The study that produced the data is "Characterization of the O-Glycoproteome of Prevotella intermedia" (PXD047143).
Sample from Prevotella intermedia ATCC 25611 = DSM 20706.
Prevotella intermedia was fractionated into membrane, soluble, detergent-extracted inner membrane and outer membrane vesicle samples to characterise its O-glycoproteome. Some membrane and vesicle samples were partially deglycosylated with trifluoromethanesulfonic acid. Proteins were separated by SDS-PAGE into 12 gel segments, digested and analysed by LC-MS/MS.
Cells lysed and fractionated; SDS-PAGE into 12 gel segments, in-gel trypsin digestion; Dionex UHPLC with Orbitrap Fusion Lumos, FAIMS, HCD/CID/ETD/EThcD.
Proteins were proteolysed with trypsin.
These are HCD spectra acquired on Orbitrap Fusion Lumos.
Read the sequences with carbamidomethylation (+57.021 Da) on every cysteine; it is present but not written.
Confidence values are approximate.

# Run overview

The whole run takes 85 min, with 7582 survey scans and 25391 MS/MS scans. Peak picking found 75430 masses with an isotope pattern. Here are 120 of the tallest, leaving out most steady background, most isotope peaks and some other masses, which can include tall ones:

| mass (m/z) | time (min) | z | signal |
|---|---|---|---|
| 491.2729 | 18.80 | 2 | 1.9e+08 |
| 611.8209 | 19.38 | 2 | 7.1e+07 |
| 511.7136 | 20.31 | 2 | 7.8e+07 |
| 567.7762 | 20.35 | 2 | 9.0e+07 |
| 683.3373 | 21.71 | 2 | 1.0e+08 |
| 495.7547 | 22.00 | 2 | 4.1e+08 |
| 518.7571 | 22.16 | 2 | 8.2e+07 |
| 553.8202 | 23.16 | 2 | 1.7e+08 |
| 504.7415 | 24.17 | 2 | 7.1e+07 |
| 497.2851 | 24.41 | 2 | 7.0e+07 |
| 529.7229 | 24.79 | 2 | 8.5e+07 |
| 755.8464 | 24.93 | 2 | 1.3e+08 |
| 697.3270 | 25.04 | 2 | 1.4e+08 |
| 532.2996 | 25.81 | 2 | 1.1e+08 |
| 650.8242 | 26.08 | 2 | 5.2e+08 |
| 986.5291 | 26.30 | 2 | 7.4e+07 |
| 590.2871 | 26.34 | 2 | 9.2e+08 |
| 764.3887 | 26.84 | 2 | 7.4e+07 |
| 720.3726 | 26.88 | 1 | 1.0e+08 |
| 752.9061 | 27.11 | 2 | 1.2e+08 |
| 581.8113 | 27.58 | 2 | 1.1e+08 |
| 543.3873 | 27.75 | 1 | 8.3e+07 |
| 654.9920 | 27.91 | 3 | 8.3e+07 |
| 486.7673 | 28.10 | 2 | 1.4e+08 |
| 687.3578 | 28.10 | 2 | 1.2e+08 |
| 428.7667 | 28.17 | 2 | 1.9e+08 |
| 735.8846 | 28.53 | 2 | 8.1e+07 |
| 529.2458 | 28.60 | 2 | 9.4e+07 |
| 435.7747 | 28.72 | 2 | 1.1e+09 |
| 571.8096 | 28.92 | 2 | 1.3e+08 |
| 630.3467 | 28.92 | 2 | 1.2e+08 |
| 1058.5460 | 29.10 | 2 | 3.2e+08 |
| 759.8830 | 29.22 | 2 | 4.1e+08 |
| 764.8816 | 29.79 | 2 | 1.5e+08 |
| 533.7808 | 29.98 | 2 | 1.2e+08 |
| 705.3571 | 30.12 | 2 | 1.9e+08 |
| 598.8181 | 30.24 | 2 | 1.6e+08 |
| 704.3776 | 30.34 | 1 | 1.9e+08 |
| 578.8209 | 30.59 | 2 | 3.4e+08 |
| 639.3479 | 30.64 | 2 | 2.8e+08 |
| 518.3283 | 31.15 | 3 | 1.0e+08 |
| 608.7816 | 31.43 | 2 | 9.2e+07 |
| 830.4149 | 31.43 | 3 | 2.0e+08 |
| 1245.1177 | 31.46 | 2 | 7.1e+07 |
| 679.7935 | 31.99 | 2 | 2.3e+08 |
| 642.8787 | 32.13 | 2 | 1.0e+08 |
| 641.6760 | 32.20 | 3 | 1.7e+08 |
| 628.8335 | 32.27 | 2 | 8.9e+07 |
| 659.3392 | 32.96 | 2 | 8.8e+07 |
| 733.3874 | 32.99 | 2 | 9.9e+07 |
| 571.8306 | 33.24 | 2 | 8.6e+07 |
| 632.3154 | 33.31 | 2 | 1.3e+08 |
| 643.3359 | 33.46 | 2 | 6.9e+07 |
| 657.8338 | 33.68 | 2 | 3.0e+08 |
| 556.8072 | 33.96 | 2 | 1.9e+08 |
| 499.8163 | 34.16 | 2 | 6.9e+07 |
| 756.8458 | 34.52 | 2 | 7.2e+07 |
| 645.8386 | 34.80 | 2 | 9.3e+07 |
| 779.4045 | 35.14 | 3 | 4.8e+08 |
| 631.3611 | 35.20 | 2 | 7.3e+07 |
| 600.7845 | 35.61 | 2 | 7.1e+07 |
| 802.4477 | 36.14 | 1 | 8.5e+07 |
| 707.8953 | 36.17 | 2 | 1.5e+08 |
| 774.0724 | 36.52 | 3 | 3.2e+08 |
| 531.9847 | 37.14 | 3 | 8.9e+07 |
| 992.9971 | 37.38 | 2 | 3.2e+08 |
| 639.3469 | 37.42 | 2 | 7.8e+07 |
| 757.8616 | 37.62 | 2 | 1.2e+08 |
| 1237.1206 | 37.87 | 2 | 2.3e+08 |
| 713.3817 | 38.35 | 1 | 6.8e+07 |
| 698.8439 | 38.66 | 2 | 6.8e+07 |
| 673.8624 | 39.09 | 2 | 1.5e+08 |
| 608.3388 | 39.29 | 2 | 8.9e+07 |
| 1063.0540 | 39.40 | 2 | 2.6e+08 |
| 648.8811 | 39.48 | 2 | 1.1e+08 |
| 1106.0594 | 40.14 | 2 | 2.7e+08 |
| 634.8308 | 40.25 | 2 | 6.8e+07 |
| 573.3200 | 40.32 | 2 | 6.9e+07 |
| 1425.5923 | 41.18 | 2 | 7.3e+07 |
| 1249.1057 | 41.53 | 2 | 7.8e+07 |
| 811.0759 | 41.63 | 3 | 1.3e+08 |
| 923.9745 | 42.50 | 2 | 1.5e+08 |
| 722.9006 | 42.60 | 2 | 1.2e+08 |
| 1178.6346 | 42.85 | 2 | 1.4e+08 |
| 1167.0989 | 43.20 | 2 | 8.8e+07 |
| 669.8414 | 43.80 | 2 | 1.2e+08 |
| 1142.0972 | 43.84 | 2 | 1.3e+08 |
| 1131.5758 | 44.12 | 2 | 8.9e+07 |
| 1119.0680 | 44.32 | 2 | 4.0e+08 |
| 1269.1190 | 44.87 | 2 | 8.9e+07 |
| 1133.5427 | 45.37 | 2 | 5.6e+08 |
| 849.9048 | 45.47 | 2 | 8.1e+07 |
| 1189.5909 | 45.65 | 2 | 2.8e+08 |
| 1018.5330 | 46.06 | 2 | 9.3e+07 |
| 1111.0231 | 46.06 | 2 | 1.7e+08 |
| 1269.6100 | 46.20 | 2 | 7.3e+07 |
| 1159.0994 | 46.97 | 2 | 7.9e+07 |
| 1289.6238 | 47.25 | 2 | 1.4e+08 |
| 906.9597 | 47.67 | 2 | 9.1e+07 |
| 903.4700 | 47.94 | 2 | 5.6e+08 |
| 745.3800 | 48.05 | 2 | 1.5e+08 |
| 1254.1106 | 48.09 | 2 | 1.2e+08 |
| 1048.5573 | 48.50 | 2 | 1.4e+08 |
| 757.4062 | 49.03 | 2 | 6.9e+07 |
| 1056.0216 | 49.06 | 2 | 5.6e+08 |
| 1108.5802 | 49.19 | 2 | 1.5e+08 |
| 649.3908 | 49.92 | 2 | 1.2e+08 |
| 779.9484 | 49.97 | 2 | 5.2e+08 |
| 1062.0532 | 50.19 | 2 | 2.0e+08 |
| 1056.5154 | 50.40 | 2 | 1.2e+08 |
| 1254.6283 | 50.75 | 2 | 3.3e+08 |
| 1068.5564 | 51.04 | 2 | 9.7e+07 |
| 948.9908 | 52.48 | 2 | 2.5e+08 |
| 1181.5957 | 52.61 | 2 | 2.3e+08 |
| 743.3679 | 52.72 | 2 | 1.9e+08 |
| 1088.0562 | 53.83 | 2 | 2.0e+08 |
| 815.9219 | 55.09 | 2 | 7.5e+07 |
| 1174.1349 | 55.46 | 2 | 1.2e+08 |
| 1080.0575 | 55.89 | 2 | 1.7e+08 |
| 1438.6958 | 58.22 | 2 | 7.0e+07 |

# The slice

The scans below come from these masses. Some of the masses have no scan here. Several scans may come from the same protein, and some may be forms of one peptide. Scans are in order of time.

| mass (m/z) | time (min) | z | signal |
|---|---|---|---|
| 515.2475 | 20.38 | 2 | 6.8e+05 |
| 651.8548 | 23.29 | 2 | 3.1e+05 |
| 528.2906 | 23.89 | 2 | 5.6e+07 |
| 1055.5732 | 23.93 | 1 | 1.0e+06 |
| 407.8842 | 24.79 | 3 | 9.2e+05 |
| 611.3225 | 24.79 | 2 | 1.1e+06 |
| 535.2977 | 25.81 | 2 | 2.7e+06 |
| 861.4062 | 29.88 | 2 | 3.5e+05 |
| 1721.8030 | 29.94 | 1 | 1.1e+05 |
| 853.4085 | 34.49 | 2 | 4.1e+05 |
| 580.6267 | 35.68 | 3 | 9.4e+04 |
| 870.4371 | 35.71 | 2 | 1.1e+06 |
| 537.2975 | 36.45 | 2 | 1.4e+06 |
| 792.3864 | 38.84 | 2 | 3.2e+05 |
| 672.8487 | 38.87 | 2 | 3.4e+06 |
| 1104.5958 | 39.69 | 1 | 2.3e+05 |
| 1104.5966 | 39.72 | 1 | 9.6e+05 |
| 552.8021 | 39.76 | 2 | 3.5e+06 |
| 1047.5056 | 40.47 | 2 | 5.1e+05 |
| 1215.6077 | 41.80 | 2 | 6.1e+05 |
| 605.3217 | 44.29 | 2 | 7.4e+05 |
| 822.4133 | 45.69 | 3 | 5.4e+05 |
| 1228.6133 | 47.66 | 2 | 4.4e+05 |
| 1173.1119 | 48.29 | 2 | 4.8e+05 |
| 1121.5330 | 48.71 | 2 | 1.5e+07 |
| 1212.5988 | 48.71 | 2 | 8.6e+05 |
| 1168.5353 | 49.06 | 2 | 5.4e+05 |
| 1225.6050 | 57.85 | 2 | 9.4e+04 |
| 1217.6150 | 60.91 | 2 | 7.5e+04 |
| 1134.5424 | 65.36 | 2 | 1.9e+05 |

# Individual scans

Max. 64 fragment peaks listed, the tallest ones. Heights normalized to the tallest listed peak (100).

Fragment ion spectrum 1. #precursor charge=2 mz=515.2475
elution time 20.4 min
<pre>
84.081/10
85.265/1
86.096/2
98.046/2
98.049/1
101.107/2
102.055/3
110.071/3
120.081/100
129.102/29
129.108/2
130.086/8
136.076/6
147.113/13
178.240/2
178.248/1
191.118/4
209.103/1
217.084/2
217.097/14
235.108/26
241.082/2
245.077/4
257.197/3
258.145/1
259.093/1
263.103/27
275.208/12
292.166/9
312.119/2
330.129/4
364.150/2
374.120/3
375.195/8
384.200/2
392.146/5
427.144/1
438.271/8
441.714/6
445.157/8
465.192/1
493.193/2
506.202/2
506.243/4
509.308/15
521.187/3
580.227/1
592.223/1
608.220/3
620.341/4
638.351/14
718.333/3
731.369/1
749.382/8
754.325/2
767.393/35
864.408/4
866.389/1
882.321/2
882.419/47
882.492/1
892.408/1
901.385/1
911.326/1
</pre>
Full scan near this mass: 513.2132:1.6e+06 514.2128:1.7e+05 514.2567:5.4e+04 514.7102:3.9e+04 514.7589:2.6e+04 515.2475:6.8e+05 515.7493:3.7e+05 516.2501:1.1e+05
Rank 1: FDEEAYKK
Conf.: very strong
From: Peptidase M20 (CTI16_11100, A0A0T7APY7)
Annotated peaks: 120.081 imm F | 882.419 y7 | 767.393 y6 | 129.102 y1-H2O | 263.103 b2 | 235.108 a2 | 509.308 y4 | 638.351 y5 | 147.113 y1 | 275.208 y2 | 84.081 imm K-NH3 | 292.166 internal YK | 375.195 y6-H2O^2+ | 445.157 internal DEEA | 130.086 y1-NH3 | 749.382 y6-H2O | 438.271 y3 | 441.714 y7^2+ | 136.076 imm Y | 392.146 b3 | 330.129 internal EEA | 245.077 internal DE | 864.408 y7-H2O | 506.243 p-H2O^2+ | 620.341 y5-H2O | 374.120 internal DEE | 257.197 y2-H2O | 102.055 imm E | 521.187 b4 | 384.200 y6^2+ | 364.150 a3 | 493.193 a4 | 101.107 imm K | 312.119 internal EEA-H2O | 217.084 internal DE-CO | 241.082 internal EE-H2O | 592.223 b5 | 259.093 internal EE

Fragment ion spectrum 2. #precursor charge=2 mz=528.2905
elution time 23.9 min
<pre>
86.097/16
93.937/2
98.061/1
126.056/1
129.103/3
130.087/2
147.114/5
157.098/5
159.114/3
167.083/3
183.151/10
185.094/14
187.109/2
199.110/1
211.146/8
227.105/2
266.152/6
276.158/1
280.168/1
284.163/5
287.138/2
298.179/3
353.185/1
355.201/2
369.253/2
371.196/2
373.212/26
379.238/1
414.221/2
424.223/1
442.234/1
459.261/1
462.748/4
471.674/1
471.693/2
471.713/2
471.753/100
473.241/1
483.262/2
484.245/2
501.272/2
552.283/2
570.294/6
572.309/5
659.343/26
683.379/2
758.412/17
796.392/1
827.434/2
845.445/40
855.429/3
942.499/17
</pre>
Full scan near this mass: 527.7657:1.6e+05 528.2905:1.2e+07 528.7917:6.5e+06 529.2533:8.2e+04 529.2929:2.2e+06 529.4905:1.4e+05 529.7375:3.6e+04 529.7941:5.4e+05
Rank 1: IPSVSAQPEK
Conf.: very strong
From: Peptidase M20 (CTI16_11100, A0A0T7APY7)
Annotated peaks: 471.753 y9^2+ | 845.445 y8 | 373.212 y3 | 659.343 y6 | 758.412 y7 | 942.499 y9 | 86.097 imm L/I | 185.094 internal PS | 183.151 a2 | 211.146 b2 | 570.294 internal PSVSAQ | 266.152 internal PSV-H2O | 157.098 internal PS-CO | 147.114 y1 | 572.309 y5 | 284.163 internal PSV | 462.748 y9-H2O^2+ | 129.103 y1-H2O | 167.083 internal PS-H2O | 298.179 b3 | 159.114 internal SV-CO | 827.434 y8-H2O | 227.105 internal PE | 371.196 y7-NH3^2+ | 484.245 y4-NH3 | 414.221 y8-H2O^2+ | 683.379 b7 | 501.272 y4 | 355.201 y3-H2O | 130.087 y1-NH3 | 287.138 internal SAQ | 187.109 internal SV | 483.262 y4-H2O | 280.168 b3-H2O | 379.238 b4-H2O | 276.158 y2 | 199.110 internal PE-CO | 442.234 internal PSVSA

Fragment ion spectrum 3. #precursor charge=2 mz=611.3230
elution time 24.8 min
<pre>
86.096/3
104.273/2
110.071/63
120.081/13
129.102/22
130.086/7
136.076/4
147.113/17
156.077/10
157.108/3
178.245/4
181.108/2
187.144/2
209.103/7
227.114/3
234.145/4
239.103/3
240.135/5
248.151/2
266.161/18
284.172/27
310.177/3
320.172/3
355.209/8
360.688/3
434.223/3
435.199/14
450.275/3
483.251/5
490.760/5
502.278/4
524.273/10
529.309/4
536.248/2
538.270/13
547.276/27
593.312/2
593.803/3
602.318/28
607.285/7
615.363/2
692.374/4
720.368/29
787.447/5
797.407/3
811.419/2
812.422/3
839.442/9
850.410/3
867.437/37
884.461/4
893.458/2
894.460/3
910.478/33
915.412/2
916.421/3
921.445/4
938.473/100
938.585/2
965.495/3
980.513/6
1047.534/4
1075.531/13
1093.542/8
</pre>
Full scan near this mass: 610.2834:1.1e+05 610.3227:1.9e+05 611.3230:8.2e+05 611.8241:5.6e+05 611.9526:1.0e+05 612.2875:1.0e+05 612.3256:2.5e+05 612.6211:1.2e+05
Rank 1: RYDTALFAHK
Conf.: very strong
From: tRNA-t(6)A37 methylthiotransferase (PI172_1356, A0AAD1BI80)
Annotated peaks: 938.473 b8 | 110.071 imm H | 867.437 b7 | 910.478 a8 | 720.368 b6 | 602.318 p-H2O^2+ | 284.172 y2 | 129.102 y1-H2O | 266.161 y2-H2O | 147.113 y1 | 435.199 b3 | 120.081 imm F | 538.270 b9^2+ | 1075.531 b9 | 839.442 a7 | 355.209 y3 | 209.103 internal AH | 607.285 b5 | 130.086 y1-NH3 | 787.447 y7 | 502.278 y4 | 136.076 imm Y | 692.374 a6 | 884.461 y8-H2O | 1047.534 y9-H2O | 921.445 b8-NH3 | 434.223 b7^2+ | 360.688 b6^2+ | 86.096 imm L/I | 320.172 b2 | 850.410 b7-NH3 | 181.108 internal AH-CO | 615.363 y5 | 536.248 b4

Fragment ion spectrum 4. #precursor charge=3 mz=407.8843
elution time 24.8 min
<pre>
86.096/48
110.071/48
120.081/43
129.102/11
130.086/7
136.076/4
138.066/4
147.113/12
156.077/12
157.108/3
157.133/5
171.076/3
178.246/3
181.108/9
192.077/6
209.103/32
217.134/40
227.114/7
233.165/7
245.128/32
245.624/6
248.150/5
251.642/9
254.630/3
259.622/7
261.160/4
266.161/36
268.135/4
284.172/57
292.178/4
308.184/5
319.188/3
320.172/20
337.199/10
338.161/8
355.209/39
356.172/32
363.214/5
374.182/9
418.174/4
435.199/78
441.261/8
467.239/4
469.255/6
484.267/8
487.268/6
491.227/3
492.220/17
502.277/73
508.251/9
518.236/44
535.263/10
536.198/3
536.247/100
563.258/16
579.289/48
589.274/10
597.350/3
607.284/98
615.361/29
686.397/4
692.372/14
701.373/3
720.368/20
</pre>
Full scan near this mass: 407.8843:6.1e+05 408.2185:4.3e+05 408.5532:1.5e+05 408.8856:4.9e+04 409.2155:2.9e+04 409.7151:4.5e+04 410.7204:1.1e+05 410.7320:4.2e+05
The same neutral mass as scan 3, in a different charge state and at about the same time. The peaks in common include scan 3's b4, b5, b6, y1, y2, y3, y4 and y5.
Rank 1: RYDTALFAHK
Conf.: very strong
From: tRNA-t(6)A37 methylthiotransferase (PI172_1356, A0AAD1BI80)
Annotated peaks: 536.247 b4 | 607.284 b5 | 435.199 b3 | 502.277 y4 | 284.172 y2 | 579.289 a5 | 86.096 imm L/I | 110.071 imm H | 518.236 b4-H2O | 120.081 imm F | 355.209 y3 | 266.161 y2-H2O | 356.172 internal FAH | 209.103 internal AH | 615.361 y5 | 720.368 b6 | 320.172 b2 | 692.372 a6 | 147.113 y1 | 129.102 y1-H2O | 589.274 b5-H2O | 337.199 y3-H2O | 508.251 a4 | 181.108 internal AH-CO | 251.642 y4^2+ | 484.267 y4-H2O | 233.165 internal LF-CO | 130.086 y1-NH3 | 259.622 b4-H2O^2+ | 469.255 internal LFAH | 308.184 y5^2+ | 418.174 b3-NH3 | 686.397 y6 | 292.178 a2 | 261.160 internal LF | 136.076 imm Y

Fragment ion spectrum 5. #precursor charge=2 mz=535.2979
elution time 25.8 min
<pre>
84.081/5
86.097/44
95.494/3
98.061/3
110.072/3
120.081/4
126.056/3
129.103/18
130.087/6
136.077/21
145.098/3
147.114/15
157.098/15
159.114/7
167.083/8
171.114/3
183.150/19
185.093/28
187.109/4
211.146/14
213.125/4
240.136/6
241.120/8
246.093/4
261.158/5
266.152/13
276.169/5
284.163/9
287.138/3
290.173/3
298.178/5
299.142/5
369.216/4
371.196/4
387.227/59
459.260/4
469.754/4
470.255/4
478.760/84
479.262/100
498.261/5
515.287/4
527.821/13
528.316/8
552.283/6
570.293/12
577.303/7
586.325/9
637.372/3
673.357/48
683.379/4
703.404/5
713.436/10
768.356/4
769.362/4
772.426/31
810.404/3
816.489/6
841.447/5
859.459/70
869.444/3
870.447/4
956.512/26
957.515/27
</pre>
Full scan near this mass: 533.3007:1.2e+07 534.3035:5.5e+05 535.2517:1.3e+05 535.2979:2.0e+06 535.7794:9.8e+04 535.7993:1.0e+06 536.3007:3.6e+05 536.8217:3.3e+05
Against scan 2, this peptide measures about 14.01 Da heavier. The peaks in common include scan 2's b2, b3, b7 and y1. Moved by the same mass: scan 2's y2 to 290.173, y3 to 387.227, y4 to 515.287, y5 to 586.325, y6 to 673.357.
Rank 1: IPSVSAQPE[Methyl]K
Conf.: strong
From: Peptidase M20 (CTI16_11100, A0A0T7APY7)
Annotated peaks: 479.262 y9^2+ iso1 | 478.760 y9^2+ | 859.459 y8 | 387.227 y3 | 673.357 y6 | 86.097 imm L/I | 772.426 y7 | 185.093 internal PS | 957.515 y9 iso1 | 956.512 y9 | 183.150 a2 | 129.103 y1-H2O | 147.114 y1 | 157.098 internal PS-CO | 211.146 b2 | 266.152 internal PSV-H2O | 570.293 internal PSVSAQ | 586.325 y5 | 284.163 internal PSV | 167.083 internal PS-H2O | 241.120 internal PE[Methyl] | 159.114 internal SV-CO | 130.087 y1-NH3 | 498.261 y4-NH3 | 298.178 b3 | 84.081 imm K-NH3 | 841.447 y8-H2O | 371.196 internal PSVS | 213.125 internal PE[Methyl]-CO | 470.255 y9-H2O^2+ iso1 | 187.109 internal SV | 369.216 y3-H2O | 469.754 y9-H2O^2+ | 683.379 b7 | 515.287 y4 | 290.173 y2 | 287.138 internal SAQ

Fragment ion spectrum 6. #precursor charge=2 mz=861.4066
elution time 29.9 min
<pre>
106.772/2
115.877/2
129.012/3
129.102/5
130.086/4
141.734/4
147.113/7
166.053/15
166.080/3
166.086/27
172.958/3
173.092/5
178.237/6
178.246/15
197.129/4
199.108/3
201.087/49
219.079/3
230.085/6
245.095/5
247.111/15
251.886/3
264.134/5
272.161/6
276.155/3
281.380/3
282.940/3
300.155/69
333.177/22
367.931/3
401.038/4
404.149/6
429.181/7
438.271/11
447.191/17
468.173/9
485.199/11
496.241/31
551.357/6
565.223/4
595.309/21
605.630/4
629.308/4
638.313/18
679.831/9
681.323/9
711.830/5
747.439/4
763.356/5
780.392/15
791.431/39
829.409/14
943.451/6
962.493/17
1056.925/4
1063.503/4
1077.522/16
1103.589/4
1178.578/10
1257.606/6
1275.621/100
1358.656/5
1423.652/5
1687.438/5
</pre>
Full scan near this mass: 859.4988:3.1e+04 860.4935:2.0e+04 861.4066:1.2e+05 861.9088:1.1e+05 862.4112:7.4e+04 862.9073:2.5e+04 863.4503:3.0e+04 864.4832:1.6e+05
Rank 1: AEVM[Oxidation]PTDGNPVVYGEK
Conf.: very strong
From: Peptidase M20 (CTI16_11100, A0A0T7APY7)
Annotated peaks: 1275.621 y12 | 300.155 b3 | 201.087 b2 | 791.431 y7 | 496.241 y4 | 333.177 y3 | 595.309 y5 | 638.313 y12^2+ | 447.191 b4 | 962.493 y9 | 1077.522 y10 | 247.111 internal VM[Oxidation] | 829.409 p-CH4SO^2+ | 485.199 internal PTDGN | 1178.578 y11 | 679.831 y13-CH4SO^2+ | 429.181 b4-H2O | 147.113 y1 | 1257.606 y12-H2O | 272.161 a3 | 711.830 y13^2+ | 173.092 a2 | 129.102 y1-H2O | 1358.656 y13-CH4SO | 245.095 internal M[Oxidation]P | 197.129 internal PV | 629.308 y12-H2O^2+ | 1063.503 b11-CH4SO | 130.086 y1-NH3 | 199.108 internal PT | 276.155 y2

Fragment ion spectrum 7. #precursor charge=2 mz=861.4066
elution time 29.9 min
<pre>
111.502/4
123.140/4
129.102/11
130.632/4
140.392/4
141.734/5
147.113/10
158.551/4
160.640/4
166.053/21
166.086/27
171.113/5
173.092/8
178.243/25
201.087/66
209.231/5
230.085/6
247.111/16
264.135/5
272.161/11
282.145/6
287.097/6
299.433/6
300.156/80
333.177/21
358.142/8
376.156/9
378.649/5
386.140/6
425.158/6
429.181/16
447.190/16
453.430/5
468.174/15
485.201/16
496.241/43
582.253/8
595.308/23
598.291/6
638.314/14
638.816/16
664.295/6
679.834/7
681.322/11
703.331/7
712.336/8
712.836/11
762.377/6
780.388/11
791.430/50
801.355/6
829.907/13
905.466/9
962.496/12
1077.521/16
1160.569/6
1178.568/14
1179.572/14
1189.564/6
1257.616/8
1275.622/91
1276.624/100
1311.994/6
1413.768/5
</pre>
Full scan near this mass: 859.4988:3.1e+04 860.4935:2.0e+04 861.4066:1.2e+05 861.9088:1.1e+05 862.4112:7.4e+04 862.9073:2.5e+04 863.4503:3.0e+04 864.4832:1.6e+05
The same precursor as scan 6 and at about the same time. Recurring here: that scan's y4, y5, y7, y9, y10, y11, y12 and y12^2+.
Rank 1: AEVM[Oxidation]PTDGNPVVYGEK
Conf.: very strong
From: Peptidase M20 (CTI16_11100, A0A0T7APY7)
Annotated peaks: 1276.624 y12 iso1 | 1275.622 y12 | 300.156 b3 | 201.087 b2 | 791.430 y7 | 496.241 y4 | 595.308 y5 | 333.177 y3 | 638.816 y12^2+ iso1 | 1077.521 y10 | 447.190 b4 | 247.111 internal VM[Oxidation] | 429.181 b4-H2O | 485.201 internal PTDGN | 1179.572 y11 iso1 | 1178.568 y11 | 638.314 y12^2+ | 962.496 y9 | 272.161 a3 | 129.102 y1-H2O | 147.113 y1 | 376.156 internal EVM[Oxidation] | 905.466 y8 | 1257.616 y12-H2O | 173.092 a2 | 582.253 internal PTDGNP | 358.142 internal EVM[Oxidation]-H2O | 287.097 internal DGN | 282.145 b3-H2O

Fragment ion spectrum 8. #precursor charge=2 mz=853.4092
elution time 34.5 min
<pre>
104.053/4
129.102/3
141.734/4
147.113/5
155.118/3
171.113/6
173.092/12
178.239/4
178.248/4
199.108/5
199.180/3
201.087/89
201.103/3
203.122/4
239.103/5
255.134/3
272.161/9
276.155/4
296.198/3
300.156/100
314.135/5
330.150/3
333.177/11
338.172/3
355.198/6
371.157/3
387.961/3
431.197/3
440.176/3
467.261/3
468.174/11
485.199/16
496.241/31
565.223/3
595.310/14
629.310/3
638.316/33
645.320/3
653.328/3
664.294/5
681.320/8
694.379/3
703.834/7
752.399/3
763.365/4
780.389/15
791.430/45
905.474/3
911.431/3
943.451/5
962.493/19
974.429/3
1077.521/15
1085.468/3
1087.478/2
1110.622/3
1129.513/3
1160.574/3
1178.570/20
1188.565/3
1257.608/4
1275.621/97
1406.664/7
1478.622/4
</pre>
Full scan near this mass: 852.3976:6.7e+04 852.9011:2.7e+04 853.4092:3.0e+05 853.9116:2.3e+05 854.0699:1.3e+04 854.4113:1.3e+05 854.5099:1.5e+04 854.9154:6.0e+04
Relative to scan 6, this peptide measures about 15.99 Da lighter. Shared peaks include scan 6's y4, y5, y7, y9, y10, y11, y12 and y12^2+. Moved by the same mass, divided by the ion's charge: scan 6's b4 to 431.197, y13^2+ to 703.834.
Rank 1: AEVMPTDGNPVVYGEK
Conf.: very strong
From: Peptidase M20 (CTI16_11100, A0A0T7APY7)
Annotated peaks: 300.156 b3 | 1275.621 y12 | 201.087 b2 | 791.430 y7 | 638.316 y12^2+ | 496.241 y4 | 1178.570 y11 | 962.493 y9 | 485.199 internal PTDGN | 1077.521 y10 | 595.310 y5 | 173.092 a2 | 333.177 y3 | 272.161 a3 | 703.834 y13^2+ | 1406.664 y13 | 171.113 internal PT-CO | 199.108 internal PT | 147.113 y1 | 314.135 internal PTD | 1257.608 y12-H2O | 276.155 y2 | 104.053 imm M | 645.320 internal PVVYGE | 431.197 b4 | 129.102 y1-H2O | 905.474 y8 | 694.379 y6 | 371.157 internal PTDG | 296.198 internal PVV | 629.310 y12-H2O^2+ | 330.150 internal MPT

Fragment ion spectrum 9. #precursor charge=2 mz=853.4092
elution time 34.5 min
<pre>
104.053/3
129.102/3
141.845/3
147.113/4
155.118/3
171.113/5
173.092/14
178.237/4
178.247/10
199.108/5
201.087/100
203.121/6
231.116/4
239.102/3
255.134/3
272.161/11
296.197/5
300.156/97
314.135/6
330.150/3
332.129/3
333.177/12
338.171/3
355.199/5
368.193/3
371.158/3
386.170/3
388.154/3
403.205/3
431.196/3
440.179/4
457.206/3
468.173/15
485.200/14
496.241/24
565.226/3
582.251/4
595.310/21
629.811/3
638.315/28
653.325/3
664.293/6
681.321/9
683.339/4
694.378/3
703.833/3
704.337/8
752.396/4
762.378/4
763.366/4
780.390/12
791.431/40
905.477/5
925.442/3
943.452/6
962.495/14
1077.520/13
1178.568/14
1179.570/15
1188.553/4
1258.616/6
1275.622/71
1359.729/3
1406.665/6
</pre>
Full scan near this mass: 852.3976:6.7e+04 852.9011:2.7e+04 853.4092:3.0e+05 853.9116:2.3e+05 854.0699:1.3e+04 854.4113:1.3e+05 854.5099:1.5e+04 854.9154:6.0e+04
Same precursor as scan 8 and at about the same time. Shared peaks include scan 8's y8, y9, y10, y11, y12, y12^2+, y13 and y13^2+.
Rank 1: AEVMPTDGNPVVYGEK
Conf.: very strong
From: Peptidase M20 (CTI16_11100, A0A0T7APY7)
Annotated peaks: 201.087 b2 | 300.156 b3 | 1275.622 y12 | 791.431 y7 | 638.315 y12^2+ | 496.241 y4 | 595.310 y5 | 1179.570 y11 iso1 | 485.200 internal PTDGN | 1178.568 y11 | 173.092 a2 | 962.495 y9 | 1077.520 y10 | 333.177 y3 | 272.161 a3 | 314.135 internal PTD | 1406.665 y13 | 203.121 internal VM-CO | 296.197 internal PVV | 199.108 internal PT | 905.477 y8 | 171.113 internal PT-CO | 147.113 y1 | 582.251 internal PTDGNP | 231.116 internal VM | 368.193 internal GNPV | 129.102 y1-H2O | 703.833 y13^2+ | 694.378 y6 | 431.196 b4 | 330.150 internal MPT | 104.053 imm M | 403.205 a4 | 371.158 internal PTDG

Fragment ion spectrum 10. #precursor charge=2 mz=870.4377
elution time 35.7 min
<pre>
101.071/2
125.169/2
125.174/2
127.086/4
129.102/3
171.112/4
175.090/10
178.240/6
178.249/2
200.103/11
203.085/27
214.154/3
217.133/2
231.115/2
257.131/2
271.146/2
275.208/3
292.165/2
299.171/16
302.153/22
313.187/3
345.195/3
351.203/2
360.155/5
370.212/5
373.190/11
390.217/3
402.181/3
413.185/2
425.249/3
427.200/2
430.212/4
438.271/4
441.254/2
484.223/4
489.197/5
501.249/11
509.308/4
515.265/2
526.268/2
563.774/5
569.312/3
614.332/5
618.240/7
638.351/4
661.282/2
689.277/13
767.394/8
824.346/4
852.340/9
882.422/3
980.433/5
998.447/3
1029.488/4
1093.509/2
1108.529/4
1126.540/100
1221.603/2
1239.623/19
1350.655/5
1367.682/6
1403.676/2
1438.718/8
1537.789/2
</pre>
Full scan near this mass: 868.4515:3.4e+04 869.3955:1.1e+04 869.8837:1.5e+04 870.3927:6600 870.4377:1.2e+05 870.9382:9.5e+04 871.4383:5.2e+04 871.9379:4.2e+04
Compared with scan 1, this peptide measures about 710.38 Da heavier. Recurring here: that scan's y2, y3, y4, y5, y6 and y7.
Rank 1: AMVAQIPFDEEAYKK
Conf.: very strong
From: Peptidase M20 (CTI16_11100, A0A0T7APY7)
Annotated peaks: 1126.540 y9 | 203.085 b2 | 302.153 b3 | 1239.623 y10 | 299.171 internal VAQ | 689.277 internal PFDEEA | 373.190 b4 | 501.249 b5 | 200.103 internal AQ | 175.090 a2 | 1438.718 y12 | 767.394 y6 | 618.240 internal PFDEE | 1367.682 y11 | 563.774 y9^2+ | 1350.655 y11-NH3 | 614.332 b6 | 489.197 internal PFDE | 360.155 internal PFD | 1029.488 y8 | 171.112 internal VA | 509.308 y4 | 638.351 y5 | 438.271 y3 | 1108.529 y9-H2O | 430.212 internal MVAQ | 484.223 b5-NH3 | 275.208 y2 | 129.102 y1-H2O | 882.422 y7 | 313.187 internal AQI | 345.195 a4 | 101.071 imm Q | 1537.789 y13 | 1221.603 y10-H2O | 292.165 internal YK | 231.115 internal MV

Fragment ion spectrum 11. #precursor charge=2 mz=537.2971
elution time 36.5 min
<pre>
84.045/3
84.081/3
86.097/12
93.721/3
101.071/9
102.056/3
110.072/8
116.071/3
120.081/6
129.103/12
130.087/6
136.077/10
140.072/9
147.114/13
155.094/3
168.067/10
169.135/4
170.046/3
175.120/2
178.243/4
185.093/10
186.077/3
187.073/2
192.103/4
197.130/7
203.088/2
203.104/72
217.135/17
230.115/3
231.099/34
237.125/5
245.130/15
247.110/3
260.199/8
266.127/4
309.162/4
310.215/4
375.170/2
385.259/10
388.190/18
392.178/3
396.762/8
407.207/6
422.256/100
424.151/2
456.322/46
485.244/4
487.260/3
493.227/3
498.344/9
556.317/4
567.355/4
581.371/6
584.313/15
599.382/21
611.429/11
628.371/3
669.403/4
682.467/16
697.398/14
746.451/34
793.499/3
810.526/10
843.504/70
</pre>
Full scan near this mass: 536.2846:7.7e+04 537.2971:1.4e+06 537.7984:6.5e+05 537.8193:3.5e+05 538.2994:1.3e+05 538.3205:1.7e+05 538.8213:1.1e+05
Rank 1: TEPFE[Methyl]PVIK
Conf.: strong
From: Peptidase M20 (CTI16_11100, A0A0T7APY7)
Annotated peaks: 422.256 y7^2+ | 203.104 a2 | 843.504 y7 | 456.322 y4 | 231.099 b2 | 746.451 y6 | 599.382 y5 | 388.190 internal PFE[Methyl] | 217.135 internal PF-CO | 584.313 internal PFE[Methyl]PV | 245.130 internal PF | 697.398 internal PFE[Methyl]PVI | 147.114 y1 | 129.103 y1-H2O | 86.097 imm L/I | 260.199 y2 | 197.130 internal PV | 581.371 y5-H2O | 120.081 imm F | 130.087 y1-NH3 | 485.244 internal PFE[Methyl]P | 310.215 internal PVI | 169.135 internal PV-CO | 84.081 imm K-NH3 | 102.056 imm E | 84.045 imm E-H2O | 487.260 internal FE[Methyl]PV

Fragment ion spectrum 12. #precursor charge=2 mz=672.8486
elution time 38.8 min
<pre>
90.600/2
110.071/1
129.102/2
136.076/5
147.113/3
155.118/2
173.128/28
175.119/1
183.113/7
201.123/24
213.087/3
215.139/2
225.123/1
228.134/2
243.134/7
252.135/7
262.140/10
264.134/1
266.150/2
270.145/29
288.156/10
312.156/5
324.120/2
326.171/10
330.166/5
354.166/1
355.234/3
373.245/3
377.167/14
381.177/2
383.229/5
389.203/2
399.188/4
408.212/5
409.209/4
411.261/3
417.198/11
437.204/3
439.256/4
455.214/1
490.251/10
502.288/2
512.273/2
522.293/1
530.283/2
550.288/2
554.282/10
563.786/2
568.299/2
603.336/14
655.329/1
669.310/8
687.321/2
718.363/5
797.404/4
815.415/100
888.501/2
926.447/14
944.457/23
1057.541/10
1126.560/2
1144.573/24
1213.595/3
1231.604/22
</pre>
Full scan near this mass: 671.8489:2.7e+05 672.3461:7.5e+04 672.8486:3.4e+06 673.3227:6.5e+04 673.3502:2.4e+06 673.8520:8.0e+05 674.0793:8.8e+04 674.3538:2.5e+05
Rank 1: ISSLEPDLIDDK
Conf.: very strong
From: tRNA-t(6)A37 methylthiotransferase (PI172_1356, A0AAD1BI80)
Annotated peaks: 815.415 y7 | 270.145 b3-H2O | 173.128 a2 | 201.123 b2 | 1144.573 y10 | 944.457 y8 | 1231.604 y11 | 603.336 y5 | 377.167 y3 | 926.447 y8-H2O | 417.198 internal SSLE | 554.282 internal PDLID | 490.251 y4 | 288.156 b3 | 1057.541 y9 | 326.171 internal PDL | 262.140 y2 | 669.310 internal PDLIDD | 183.113 b2-H2O | 243.134 internal LE | 330.166 internal SLE | 408.212 y7^2+ | 718.363 y6 | 312.156 internal SLE-H2O | 383.229 b4-H2O | 439.256 internal PDLI | 797.404 y7-H2O | 1213.595 y11-H2O | 213.087 internal PD | 147.113 y1 | 215.139 internal LE-CO | 530.283 b5 | 129.102 y1-H2O | 512.273 b5-H2O | 563.786 y10-H2O^2+ | 502.288 a5 | 1126.560 y10-H2O | 225.123 internal LE-H2O | 455.214 internal LEPD

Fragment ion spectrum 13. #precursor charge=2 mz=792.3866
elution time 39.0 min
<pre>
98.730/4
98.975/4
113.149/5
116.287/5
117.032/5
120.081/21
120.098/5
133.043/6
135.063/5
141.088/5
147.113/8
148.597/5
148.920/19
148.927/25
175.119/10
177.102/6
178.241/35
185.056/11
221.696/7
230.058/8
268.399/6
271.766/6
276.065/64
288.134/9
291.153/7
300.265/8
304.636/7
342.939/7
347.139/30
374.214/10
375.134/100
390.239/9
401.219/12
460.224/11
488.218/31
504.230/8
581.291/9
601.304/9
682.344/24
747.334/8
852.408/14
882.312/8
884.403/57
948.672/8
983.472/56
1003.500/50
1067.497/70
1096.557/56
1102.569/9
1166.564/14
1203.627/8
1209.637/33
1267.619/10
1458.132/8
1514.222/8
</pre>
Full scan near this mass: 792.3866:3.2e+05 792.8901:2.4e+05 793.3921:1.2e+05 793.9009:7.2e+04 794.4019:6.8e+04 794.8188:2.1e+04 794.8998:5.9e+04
Rank 1: CDVILVSDTSM[Dioxidation]IAK
Conf.: strong
From: Peptidase M20 (CTI16_11100, A0A0T7APY7)
Annotated peaks: 375.134 b3 | 276.065 b2 | 884.403 y8 | 1096.557 y10 | 983.472 y9 | 1209.637 y11 | 488.218 b4 | 347.139 a3 | 682.344 y6 | 460.224 a4 | 601.304 b5 | 581.291 y5 | 147.113 y1 | 133.043 a1

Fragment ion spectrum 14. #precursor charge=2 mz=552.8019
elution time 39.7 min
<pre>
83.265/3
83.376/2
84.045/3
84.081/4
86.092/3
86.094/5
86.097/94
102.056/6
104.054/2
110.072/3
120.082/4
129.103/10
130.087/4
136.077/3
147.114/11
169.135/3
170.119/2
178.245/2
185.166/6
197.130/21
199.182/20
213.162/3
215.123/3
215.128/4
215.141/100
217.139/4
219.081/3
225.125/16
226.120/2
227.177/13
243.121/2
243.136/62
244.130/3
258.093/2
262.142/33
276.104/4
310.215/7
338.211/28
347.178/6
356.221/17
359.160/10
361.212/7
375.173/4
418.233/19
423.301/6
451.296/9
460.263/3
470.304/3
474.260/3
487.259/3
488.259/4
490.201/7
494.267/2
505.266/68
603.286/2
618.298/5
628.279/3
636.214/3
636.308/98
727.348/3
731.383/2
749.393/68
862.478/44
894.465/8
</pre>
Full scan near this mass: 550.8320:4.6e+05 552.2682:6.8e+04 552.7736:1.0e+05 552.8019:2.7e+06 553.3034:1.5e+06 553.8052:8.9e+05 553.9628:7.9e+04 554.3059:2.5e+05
Rank 1: ELLLMSGVDK
Conf.: very strong
From: Peptidase M20 (CTI16_11100, A0A0T7APY7)
Annotated peaks: 215.141 a2 | 636.308 y6 | 86.097 imm L/I | 749.393 y7 | 505.266 y5 | 243.136 b2 | 862.478 y8 | 262.142 y2 | 338.211 b3-H2O | 199.182 internal LL-CO | 418.233 y4 | 356.221 b3 | 225.125 b2-H2O | 227.177 internal LL | 147.114 y1 | 359.160 internal SGVD | 129.103 y1-H2O | 451.296 b4-H2O | 361.212 y3 | 102.056 a1 | 618.298 y6-H2O | 276.104 internal MSG | 84.081 imm K-NH3 | 375.173 internal MSGV | 130.087 y1-NH3 | 244.130 y2-H2O | 487.259 y5-H2O | 219.081 internal MS | 84.045 imm E-H2O | 104.054 imm M | 731.383 y7-H2O | 258.093 internal MSG-H2O

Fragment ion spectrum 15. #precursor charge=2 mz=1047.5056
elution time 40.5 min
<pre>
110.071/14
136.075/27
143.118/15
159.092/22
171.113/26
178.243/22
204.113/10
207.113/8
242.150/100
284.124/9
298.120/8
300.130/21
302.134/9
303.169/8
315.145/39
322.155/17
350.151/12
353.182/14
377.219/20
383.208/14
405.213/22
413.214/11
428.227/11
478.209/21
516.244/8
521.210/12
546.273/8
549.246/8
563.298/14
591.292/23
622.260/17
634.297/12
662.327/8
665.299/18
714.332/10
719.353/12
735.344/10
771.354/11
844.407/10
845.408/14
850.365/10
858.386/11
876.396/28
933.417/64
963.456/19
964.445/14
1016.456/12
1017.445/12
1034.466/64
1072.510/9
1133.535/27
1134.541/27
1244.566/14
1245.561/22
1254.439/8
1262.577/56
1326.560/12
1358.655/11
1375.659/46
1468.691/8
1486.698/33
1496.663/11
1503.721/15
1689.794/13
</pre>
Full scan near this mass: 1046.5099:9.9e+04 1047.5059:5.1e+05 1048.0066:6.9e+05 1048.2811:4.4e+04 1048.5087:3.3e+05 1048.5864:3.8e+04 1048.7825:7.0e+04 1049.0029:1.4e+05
Rank 1: GLAYWQIEVTGPNHDLHSG
Conf.: very strong
From: Peptidase M20 (CTI16_11100, A0A0T7APY7)
Annotated peaks: 242.150 b3 | 933.417 y9 | 1034.466 y10 | 1262.577 y12 | 1375.659 y13 | 315.145 internal WQ | 1486.698 y14-NH3 | 876.396 y8 | 136.075 imm Y | 1134.541 y11 iso1 | 1133.535 y11 | 171.113 b2 | 591.292 b5 | 1245.561 y12-NH3 | 405.213 b4 | 159.092 imm W | 300.130 y3 | 478.209 internal YWQ | 377.219 a4 | 665.299 y6 | 322.155 internal YW-CO | 1503.721 y14 | 143.118 a2 | 845.408 y15^2+ | 110.071 imm H | 1244.566 y12-H2O | 563.298 a5 | 1689.794 y15 | 1016.456 y10-H2O | 719.353 b6 | 350.151 internal YW | 1017.445 y10-NH3 | 413.214 y4 | 428.227 internal WQI | 858.386 y8-H2O | 714.332 internal PNHDLH | 549.246 internal AYWQ

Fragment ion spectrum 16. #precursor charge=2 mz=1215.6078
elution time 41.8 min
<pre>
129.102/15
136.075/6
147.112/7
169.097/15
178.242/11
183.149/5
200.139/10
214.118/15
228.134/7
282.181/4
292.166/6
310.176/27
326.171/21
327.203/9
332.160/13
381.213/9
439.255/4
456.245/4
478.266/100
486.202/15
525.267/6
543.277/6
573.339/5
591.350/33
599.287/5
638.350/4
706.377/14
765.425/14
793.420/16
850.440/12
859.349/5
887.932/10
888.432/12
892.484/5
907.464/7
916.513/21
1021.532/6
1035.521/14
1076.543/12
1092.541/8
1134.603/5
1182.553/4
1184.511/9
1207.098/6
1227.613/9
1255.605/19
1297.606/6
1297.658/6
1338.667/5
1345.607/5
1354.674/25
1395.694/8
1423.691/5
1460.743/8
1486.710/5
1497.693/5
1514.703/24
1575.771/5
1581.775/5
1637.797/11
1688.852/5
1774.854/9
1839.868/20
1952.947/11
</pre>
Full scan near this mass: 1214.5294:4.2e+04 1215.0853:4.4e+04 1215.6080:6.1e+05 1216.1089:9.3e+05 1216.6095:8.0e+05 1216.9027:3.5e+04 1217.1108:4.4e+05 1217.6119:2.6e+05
Rank 1: VNIESLHGGQGYVCPIDLPAYK
Conf.: very strong
From: Peptidase M20 (CTI16_11100, A0A0T7APY7)
Annotated peaks: 478.266 y4 | 591.350 y5 | 310.176 y2 | 1354.674 b13 | 1514.703 b14 | 916.513 y8 | 326.171 internal PID | 1839.868 b17 | 1255.605 b12 | 793.420 b7 | 214.118 b2 | 129.102 y1-H2O | 169.097 internal PA | 486.202 internal CPID | 765.425 a7 | 706.377 y6 | 1035.521 b10 | 332.160 internal PAY | 850.440 b8 | 1076.543 y9 | 888.432 y16^2+ iso1 | 1637.797 y15 | 1952.947 b18 | 887.932 y16^2+ | 1227.613 a12 | 327.203 b3 | 1774.854 y16 | 381.213 y3 | 1395.694 y12 | 1092.541 b11 | 907.464 b9 | 147.112 y1 | 1207.098 p-NH3^2+ | 525.267 b5-H2O | 292.166 y2-H2O | 136.075 imm Y | 543.277 b5 | 1338.667 y11 | 1486.710 a14 | 456.245 b4 | 282.181 internal LPA | 439.255 internal PIDL | 638.350 b6-H2O
Probable co-eluting peptide: NLKEEEIDYYIETYRPLDK (2+, m/z 1216.10): 228.134 b2 | 892.484 y7 | 1021.532 y8 | 1460.743 y11 | 1575.771 y12 | 1688.852 y13

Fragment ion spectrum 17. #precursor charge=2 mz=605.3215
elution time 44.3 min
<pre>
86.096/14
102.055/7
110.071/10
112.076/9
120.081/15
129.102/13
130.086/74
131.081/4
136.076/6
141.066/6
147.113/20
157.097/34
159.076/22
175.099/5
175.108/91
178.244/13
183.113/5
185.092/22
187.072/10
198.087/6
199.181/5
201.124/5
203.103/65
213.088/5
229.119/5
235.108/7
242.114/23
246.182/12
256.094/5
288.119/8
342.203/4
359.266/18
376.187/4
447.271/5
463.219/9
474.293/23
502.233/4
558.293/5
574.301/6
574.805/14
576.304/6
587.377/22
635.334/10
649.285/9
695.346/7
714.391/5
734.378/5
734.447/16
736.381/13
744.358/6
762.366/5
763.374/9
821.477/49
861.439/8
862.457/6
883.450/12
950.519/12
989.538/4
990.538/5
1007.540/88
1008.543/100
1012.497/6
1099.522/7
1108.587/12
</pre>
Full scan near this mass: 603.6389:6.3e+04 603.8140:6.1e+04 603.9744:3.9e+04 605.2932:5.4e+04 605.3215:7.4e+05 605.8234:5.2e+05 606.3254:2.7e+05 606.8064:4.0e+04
Rank 1: TTGESFLDLVK
Conf.: very strong
From: tRNA-t(6)A37 methylthiotransferase (PI172_1356, A0AAD1BI80)
Annotated peaks: 1008.543 y9 iso1 | 175.108 a2 | 1007.540 y9 | 130.086 y1-NH3 | 203.103 b2 | 821.477 y7 | 242.114 b3-H2O | 474.293 y4 | 185.092 b2-H2O | 587.377 y5 | 159.076 internal TG | 147.113 y1 | 359.266 y3 | 734.447 y6 | 120.081 imm F | 86.096 imm L/I | 129.102 y1-H2O | 950.519 y8 | 246.182 y2 | 1108.587 y10 | 187.072 internal GE | 463.219 internal SFLD | 288.119 internal TGE | 102.055 imm E | 235.108 internal SF | 141.066 internal TG-H2O | 201.124 internal LD-CO | 229.119 internal LD | 990.538 y9-H2O iso1 | 131.081 internal TG-CO | 376.187 internal FLD | 989.538 y9-H2O | 342.203 internal LDL

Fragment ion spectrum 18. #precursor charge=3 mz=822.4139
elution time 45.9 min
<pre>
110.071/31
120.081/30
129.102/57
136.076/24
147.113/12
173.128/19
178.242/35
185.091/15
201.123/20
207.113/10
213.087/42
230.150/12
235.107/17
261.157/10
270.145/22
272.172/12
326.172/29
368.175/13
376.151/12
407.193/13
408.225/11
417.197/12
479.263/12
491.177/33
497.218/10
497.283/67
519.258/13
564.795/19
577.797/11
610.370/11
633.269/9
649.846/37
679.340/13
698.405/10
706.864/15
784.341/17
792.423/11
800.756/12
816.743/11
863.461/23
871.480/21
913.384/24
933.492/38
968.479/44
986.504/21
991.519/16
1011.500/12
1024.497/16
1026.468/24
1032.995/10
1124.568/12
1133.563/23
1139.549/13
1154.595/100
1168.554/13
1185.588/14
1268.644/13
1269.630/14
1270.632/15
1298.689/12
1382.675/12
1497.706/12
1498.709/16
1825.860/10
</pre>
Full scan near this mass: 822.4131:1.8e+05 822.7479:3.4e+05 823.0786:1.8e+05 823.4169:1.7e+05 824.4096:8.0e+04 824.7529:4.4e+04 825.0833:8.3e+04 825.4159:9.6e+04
Relative to scan 12, this peptide measures about 1120.54 Da heavier. Recurring here: that scan's b2. Shifted by that mass, divided by the ion's charge: that scan's y2 to 1382.675 (y11 here), y3 to 1497.706 (y12 here), y7^2+ to 968.479 (y16^2+ here).
Rank 1: ISSLEPDLIDDKLIEYCAQSR
Conf.: strong
From: a variant or close relative of tRNA-t(6)A37 methylthiotransferase (PI172_1356, A0AAD1BI80)
Annotated peaks: 968.479 y16^2+ | 326.172 internal PDL | 136.076 imm Y | 1026.468 y8 | 913.384 y7 | 270.145 b3-H2O | 201.123 b2 | 173.128 a2 | 784.341 y6 | 1498.709 y12 iso1 | 1139.549 y9 | 1497.706 y12 | 417.197 internal SSLE | 1382.675 y11 | 816.743 p-NH3^3+ | 1032.995 y17^2+

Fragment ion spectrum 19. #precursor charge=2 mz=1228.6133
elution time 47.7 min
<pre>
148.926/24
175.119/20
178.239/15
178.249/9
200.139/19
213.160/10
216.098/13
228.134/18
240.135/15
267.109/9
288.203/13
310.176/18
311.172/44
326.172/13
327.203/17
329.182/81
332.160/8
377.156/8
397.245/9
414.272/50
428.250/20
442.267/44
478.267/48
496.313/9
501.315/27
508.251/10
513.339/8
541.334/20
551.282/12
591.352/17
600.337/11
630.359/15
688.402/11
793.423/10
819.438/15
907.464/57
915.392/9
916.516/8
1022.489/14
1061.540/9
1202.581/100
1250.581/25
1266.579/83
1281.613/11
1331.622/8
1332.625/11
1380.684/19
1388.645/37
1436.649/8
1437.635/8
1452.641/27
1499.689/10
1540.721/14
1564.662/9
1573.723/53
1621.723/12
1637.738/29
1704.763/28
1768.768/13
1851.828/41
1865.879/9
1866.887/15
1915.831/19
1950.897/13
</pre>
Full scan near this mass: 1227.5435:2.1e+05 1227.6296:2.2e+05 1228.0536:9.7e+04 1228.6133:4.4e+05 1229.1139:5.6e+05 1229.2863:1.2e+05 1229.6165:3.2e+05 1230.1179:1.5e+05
Rank 1: unknown

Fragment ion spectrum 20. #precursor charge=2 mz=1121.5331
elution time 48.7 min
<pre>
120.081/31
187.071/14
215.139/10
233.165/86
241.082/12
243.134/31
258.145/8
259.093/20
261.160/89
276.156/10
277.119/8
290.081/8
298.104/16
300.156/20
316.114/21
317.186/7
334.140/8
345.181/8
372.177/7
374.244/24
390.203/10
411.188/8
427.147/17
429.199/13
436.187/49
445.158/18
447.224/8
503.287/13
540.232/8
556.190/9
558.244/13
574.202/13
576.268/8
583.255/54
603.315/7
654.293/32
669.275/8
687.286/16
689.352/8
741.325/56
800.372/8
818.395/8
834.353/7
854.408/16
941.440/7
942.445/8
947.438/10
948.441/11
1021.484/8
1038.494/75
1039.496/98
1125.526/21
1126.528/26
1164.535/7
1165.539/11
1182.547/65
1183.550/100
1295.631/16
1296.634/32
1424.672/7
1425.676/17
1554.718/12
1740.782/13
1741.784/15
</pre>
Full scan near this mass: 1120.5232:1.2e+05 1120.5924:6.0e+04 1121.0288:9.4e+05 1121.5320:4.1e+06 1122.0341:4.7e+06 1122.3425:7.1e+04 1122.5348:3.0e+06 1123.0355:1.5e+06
Rank 1: FILEGEEEIGSPSLSAFCEK
Conf.: very strong
From: Peptidase M20 (CTI16_11100, A0A0T7APY7)
Annotated peaks: 1039.496 y19-NH3^2+ | 261.160 b2 | 233.165 a2 | 1038.494 y9 | 1182.547 y11 | 741.325 y6 | 583.255 y4 | 436.187 y3 | 654.293 y5 | 120.081 imm F | 243.134 internal LE | 1126.528 y10 iso1 | 374.244 b3 | 1125.526 y10 | 316.114 internal EGE | 259.093 internal EE | 300.156 internal LEG | 445.158 internal EGEE | 1295.631 y12 | 298.104 internal EGE-H2O | 854.408 y7 | 187.071 internal EG | 429.199 internal LEGE | 503.287 b4 | 241.082 internal EE-H2O | 948.441 b8 iso1 | 215.139 internal LE-CO | 276.156 y2 | 947.438 b8 | 258.145 y2-H2O | 818.395 b7 | 290.081 internal CE | 942.445 y8 iso1 | 689.352 b6 | 1424.672 y13 | 941.440 y8 | 1164.535 y11-H2O | 603.315 internal PSLSAF | 372.177 internal EEI

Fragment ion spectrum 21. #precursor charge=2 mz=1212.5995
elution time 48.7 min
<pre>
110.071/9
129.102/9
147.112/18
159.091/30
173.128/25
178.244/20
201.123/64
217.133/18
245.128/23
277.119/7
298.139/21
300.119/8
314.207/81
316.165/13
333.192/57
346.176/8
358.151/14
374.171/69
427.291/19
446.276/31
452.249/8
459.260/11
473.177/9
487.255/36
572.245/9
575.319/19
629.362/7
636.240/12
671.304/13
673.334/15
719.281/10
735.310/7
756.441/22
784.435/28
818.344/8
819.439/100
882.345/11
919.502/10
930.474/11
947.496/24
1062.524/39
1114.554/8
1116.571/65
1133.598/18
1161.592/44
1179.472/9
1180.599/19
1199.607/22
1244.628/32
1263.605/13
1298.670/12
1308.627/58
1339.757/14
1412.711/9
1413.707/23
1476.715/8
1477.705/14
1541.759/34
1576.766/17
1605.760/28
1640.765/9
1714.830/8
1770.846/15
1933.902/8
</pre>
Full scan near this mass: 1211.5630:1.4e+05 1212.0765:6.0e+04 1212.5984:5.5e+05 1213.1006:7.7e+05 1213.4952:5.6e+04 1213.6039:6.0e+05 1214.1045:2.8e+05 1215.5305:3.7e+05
Rank 1: TVLIYGHYDVM[Oxidation]PAEPFELWK
Conf.: very strong
From: Peptidase M20 (CTI16_11100, A0A0T7APY7)
Annotated peaks: 819.439 y6 | 314.207 b3 | 374.171 internal EPF | 1116.571 y9 | 201.123 b2 | 1308.627 b11 | 333.192 y2 | 1161.592 b10 | 1062.524 b9 | 487.255 internal PFEL | 1541.759 b14-CH4SO | 1244.628 b11-CH4SO | 446.276 y3 | 159.091 imm W | 1605.760 b14 | 784.435 b7 | 173.128 a2 | 947.496 b8 | 245.128 internal PF | 1413.707 y12-CH4SO | 1199.607 y10-CH4SO | 756.441 a7 | 298.139 internal PAE | 575.319 y4 | 1180.599 p-CH4SO^2+ | 427.291 b4 | 217.133 internal PF-CO | 1133.598 a10 | 147.112 y1 | 1576.766 y13-CH4SO | 1770.846 y15-CH4SO | 673.334 y11-NH3^2+ | 1477.705 y12 | 358.151 internal YGH | 1263.605 y10 | 316.165 y2-NH3 | 671.304 internal PAEPFE | 1298.670 y11-CH4SO | 930.474 y7-H2O | 919.502 a8 | 1640.765 y13 | 473.177 internal GHYD | 1412.711 b13-CH4SO | 110.071 imm H | 129.102 y1-H2O | 1933.902 y16-CH4SO | 1476.715 b13 | 629.362 b6-H2O | 277.119 internal FE

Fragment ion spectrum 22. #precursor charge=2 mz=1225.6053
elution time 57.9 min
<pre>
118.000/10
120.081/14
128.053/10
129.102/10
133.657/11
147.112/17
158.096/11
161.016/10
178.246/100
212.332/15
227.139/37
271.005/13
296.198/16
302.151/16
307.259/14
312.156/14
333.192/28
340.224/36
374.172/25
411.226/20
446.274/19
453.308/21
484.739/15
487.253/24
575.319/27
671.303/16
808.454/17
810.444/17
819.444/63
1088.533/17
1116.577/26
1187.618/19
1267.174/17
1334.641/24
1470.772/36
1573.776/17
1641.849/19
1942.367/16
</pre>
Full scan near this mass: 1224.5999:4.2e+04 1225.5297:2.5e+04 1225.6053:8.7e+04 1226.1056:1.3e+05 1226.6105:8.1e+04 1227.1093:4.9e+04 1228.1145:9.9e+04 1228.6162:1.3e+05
Relative to scan 21, the neutral mass is about 26.01 Da heavier. Recurring here: scan 21's y1, y2, y3, y4, y6 and y9. Moved by the same mass: that scan's b2 to 227.139, b3 to 340.224, b4 to 453.308, b7 to 810.444, b9 to 1088.533.
Rank 1: [Delta:H(2)C(2)]-TVLIYGHYDVM[Oxidation]PAEPFELWK
Conf.: moderate
From: Peptidase M20 (CTI16_11100, A0A0T7APY7), if the peptide is right
Annotated peaks: 819.444 y6 | 227.139 b2 | 340.224 b3 | 333.192 y2 | 575.319 y4 | 1116.577 y9 | 374.172 internal EPF | 1334.641 b11 | 487.253 internal PFEL | 453.308 b4 | 1187.618 b10 | 446.274 y3 | 147.112 y1 | 810.444 b7 | 1088.533 b9 | 671.303 internal PAEPFE | 120.081 imm F | 129.102 y1-H2O

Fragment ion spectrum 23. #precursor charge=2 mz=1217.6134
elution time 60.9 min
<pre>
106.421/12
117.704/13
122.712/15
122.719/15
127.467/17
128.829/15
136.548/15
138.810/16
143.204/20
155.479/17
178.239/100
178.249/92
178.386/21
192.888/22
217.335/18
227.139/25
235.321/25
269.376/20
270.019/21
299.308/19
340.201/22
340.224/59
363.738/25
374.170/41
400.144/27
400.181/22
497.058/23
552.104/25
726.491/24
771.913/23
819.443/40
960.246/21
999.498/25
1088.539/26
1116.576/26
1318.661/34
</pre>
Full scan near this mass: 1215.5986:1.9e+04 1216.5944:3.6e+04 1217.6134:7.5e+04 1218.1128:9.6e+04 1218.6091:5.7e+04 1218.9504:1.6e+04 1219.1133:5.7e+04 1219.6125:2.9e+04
Rank 1: [Delta:H(2)C(2)]-TVLIYGHYDVMPAEPFELWK
Conf.: very weak
From: Peptidase M20 (CTI16_11100, A0A0T7APY7), if the peptide is right
Annotated peaks: 340.224 b3 | 374.170 internal EPF | 819.443 y6 | 1318.661 b11 | 1088.539 b9 | 1116.576 y9 | 227.139 b2

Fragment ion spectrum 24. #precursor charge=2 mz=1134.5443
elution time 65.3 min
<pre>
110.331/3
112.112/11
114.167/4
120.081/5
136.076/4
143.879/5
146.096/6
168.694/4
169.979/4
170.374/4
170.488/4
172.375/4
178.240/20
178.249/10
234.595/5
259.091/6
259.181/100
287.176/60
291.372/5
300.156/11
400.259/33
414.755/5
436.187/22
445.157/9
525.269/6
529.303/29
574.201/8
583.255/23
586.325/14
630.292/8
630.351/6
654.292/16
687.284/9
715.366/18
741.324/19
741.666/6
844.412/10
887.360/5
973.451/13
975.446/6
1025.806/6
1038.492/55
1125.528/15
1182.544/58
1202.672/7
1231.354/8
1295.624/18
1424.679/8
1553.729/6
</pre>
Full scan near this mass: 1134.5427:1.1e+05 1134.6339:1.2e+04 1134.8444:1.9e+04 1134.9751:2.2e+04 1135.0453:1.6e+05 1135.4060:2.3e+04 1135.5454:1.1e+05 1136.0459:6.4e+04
Relative to scan 20, this peptide measures about 26.02 Da heavier. Recurring here: scan 20's y4, y5, y6, y9, y10, y11, y12 and y13. Shifted by that mass: that scan's b2 to 287.176, b3 to 400.259, b4 to 529.303, b6 to 715.366, b7 to 844.412.
Rank 1: [Delta:H(2)C(2)]-FILEGEEEIGSPSLSAFCEK
Conf.: strong
From: Peptidase M20 (CTI16_11100, A0A0T7APY7)
Annotated peaks: 259.181 a2 | 287.176 b2 | 1182.544 y11 | 1038.492 y9 | 400.259 b3 | 529.303 b4 | 583.255 y4 | 436.187 y3 | 741.324 y6 | 1295.624 y12 | 715.366 b6 | 654.292 y5 | 1125.528 y10 | 586.325 b5 | 973.451 b8 | 300.156 internal LEG | 844.412 b7 | 445.157 internal EGEE | 1424.679 y13 | 1553.729 y14 | 146.096 a1 | 259.091 internal EE | 120.081 imm F

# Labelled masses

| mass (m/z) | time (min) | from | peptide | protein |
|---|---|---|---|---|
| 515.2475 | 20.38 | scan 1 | FDEEAYKK | Peptidase M20 (A0A0T7APY7) |
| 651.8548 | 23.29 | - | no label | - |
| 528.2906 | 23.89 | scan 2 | IPSVSAQPEK | Peptidase M20 (A0A0T7APY7) |
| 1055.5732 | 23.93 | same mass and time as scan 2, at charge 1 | IPSVSAQPEK | Peptidase M20 (A0A0T7APY7) |
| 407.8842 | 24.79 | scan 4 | RYDTALFAHK | tRNA-t(6)A37 methylthiotransferase (A0AAD1BI80) |
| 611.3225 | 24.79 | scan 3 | RYDTALFAHK | tRNA-t(6)A37 methylthiotransferase (A0AAD1BI80) |
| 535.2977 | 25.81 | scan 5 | IPSVSAQPE[Methyl]K | Peptidase M20 (A0A0T7APY7) |
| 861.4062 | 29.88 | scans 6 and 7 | AEVM[Oxidation]PTDGNPVVYGEK | Peptidase M20 (A0A0T7APY7) |
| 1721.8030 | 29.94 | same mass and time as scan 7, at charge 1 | AEVM[Oxidation]PTDGNPVVYGEK | Peptidase M20 (A0A0T7APY7) |
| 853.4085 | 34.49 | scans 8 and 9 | AEVMPTDGNPVVYGEK | Peptidase M20 (A0A0T7APY7) |
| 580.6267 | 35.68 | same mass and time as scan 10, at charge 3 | AMVAQIPFDEEAYKK | Peptidase M20 (A0A0T7APY7) |
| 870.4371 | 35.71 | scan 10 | AMVAQIPFDEEAYKK | Peptidase M20 (A0A0T7APY7) |
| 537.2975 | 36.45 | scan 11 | TEPFE[Methyl]PVIK | Peptidase M20 (A0A0T7APY7) |
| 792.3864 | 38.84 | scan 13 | CDVILVSDTSM[Dioxidation]IAK | Peptidase M20 (A0A0T7APY7) |
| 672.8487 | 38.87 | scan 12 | ISSLEPDLIDDK | tRNA-t(6)A37 methylthiotransferase (A0AAD1BI80) |
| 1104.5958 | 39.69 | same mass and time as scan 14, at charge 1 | ELLLMSGVDK | Peptidase M20 (A0A0T7APY7) |
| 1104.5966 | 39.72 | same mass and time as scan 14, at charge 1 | ELLLMSGVDK | Peptidase M20 (A0A0T7APY7) |
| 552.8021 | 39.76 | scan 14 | ELLLMSGVDK | Peptidase M20 (A0A0T7APY7) |
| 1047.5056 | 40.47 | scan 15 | GLAYWQIEVTGPNHDLHSG | Peptidase M20 (A0A0T7APY7) |
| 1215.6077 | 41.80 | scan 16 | VNIESLHGGQGYVCPIDLPAYK | Peptidase M20 (A0A0T7APY7) |
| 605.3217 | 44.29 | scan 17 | TTGESFLDLVK | tRNA-t(6)A37 methylthiotransferase (A0AAD1BI80) |
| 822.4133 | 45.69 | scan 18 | ISSLEPDLIDDKLIEYCAQSR | a variant or close relative of tRNA-t(6)A37 methylthiotransferase (A0AAD1BI80) |
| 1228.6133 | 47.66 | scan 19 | no label | - |
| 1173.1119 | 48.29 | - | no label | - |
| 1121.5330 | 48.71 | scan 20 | FILEGEEEIGSPSLSAFCEK | Peptidase M20 (A0A0T7APY7) |
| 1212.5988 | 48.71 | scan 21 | TVLIYGHYDVM[Oxidation]PAEPFELWK | Peptidase M20 (A0A0T7APY7) |
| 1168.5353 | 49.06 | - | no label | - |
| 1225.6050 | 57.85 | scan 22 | [Delta:H(2)C(2)]-TVLIYGHYDVM[Oxidation]PAEPFELWK (uncertain) | Peptidase M20 (A0A0T7APY7), if the peptide is right |
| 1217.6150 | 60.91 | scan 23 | [Delta:H(2)C(2)]-TVLIYGHYDVMPAEPFELWK (only a guess) | Peptidase M20 (A0A0T7APY7), if the peptide is right |
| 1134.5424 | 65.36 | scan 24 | [Delta:H(2)C(2)]-FILEGEEEIGSPSLSAFCEK | Peptidase M20 (A0A0T7APY7) |

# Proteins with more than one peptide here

- Scans 1, 2, 5, 6, 7, 8, 9, 10, 11, 13, 14, 15, 16, 20, 21 and 24: 11 peptides of Peptidase M20 (CTI16_11100, A0A0T7APY7). These scans cover residues 23-32, 46-71, 79-107, 145-164, 171-184, 195-213, 258-272 and 354-375 of its 453 residues. Scans 22 and 23 may belong here too.
- Scans 3, 4, 12, 17 and 18: 4 peptides of tRNA-t(6)A37 methylthiotransferase (PI172_1356, A0AAD1BI80) or of its close relatives.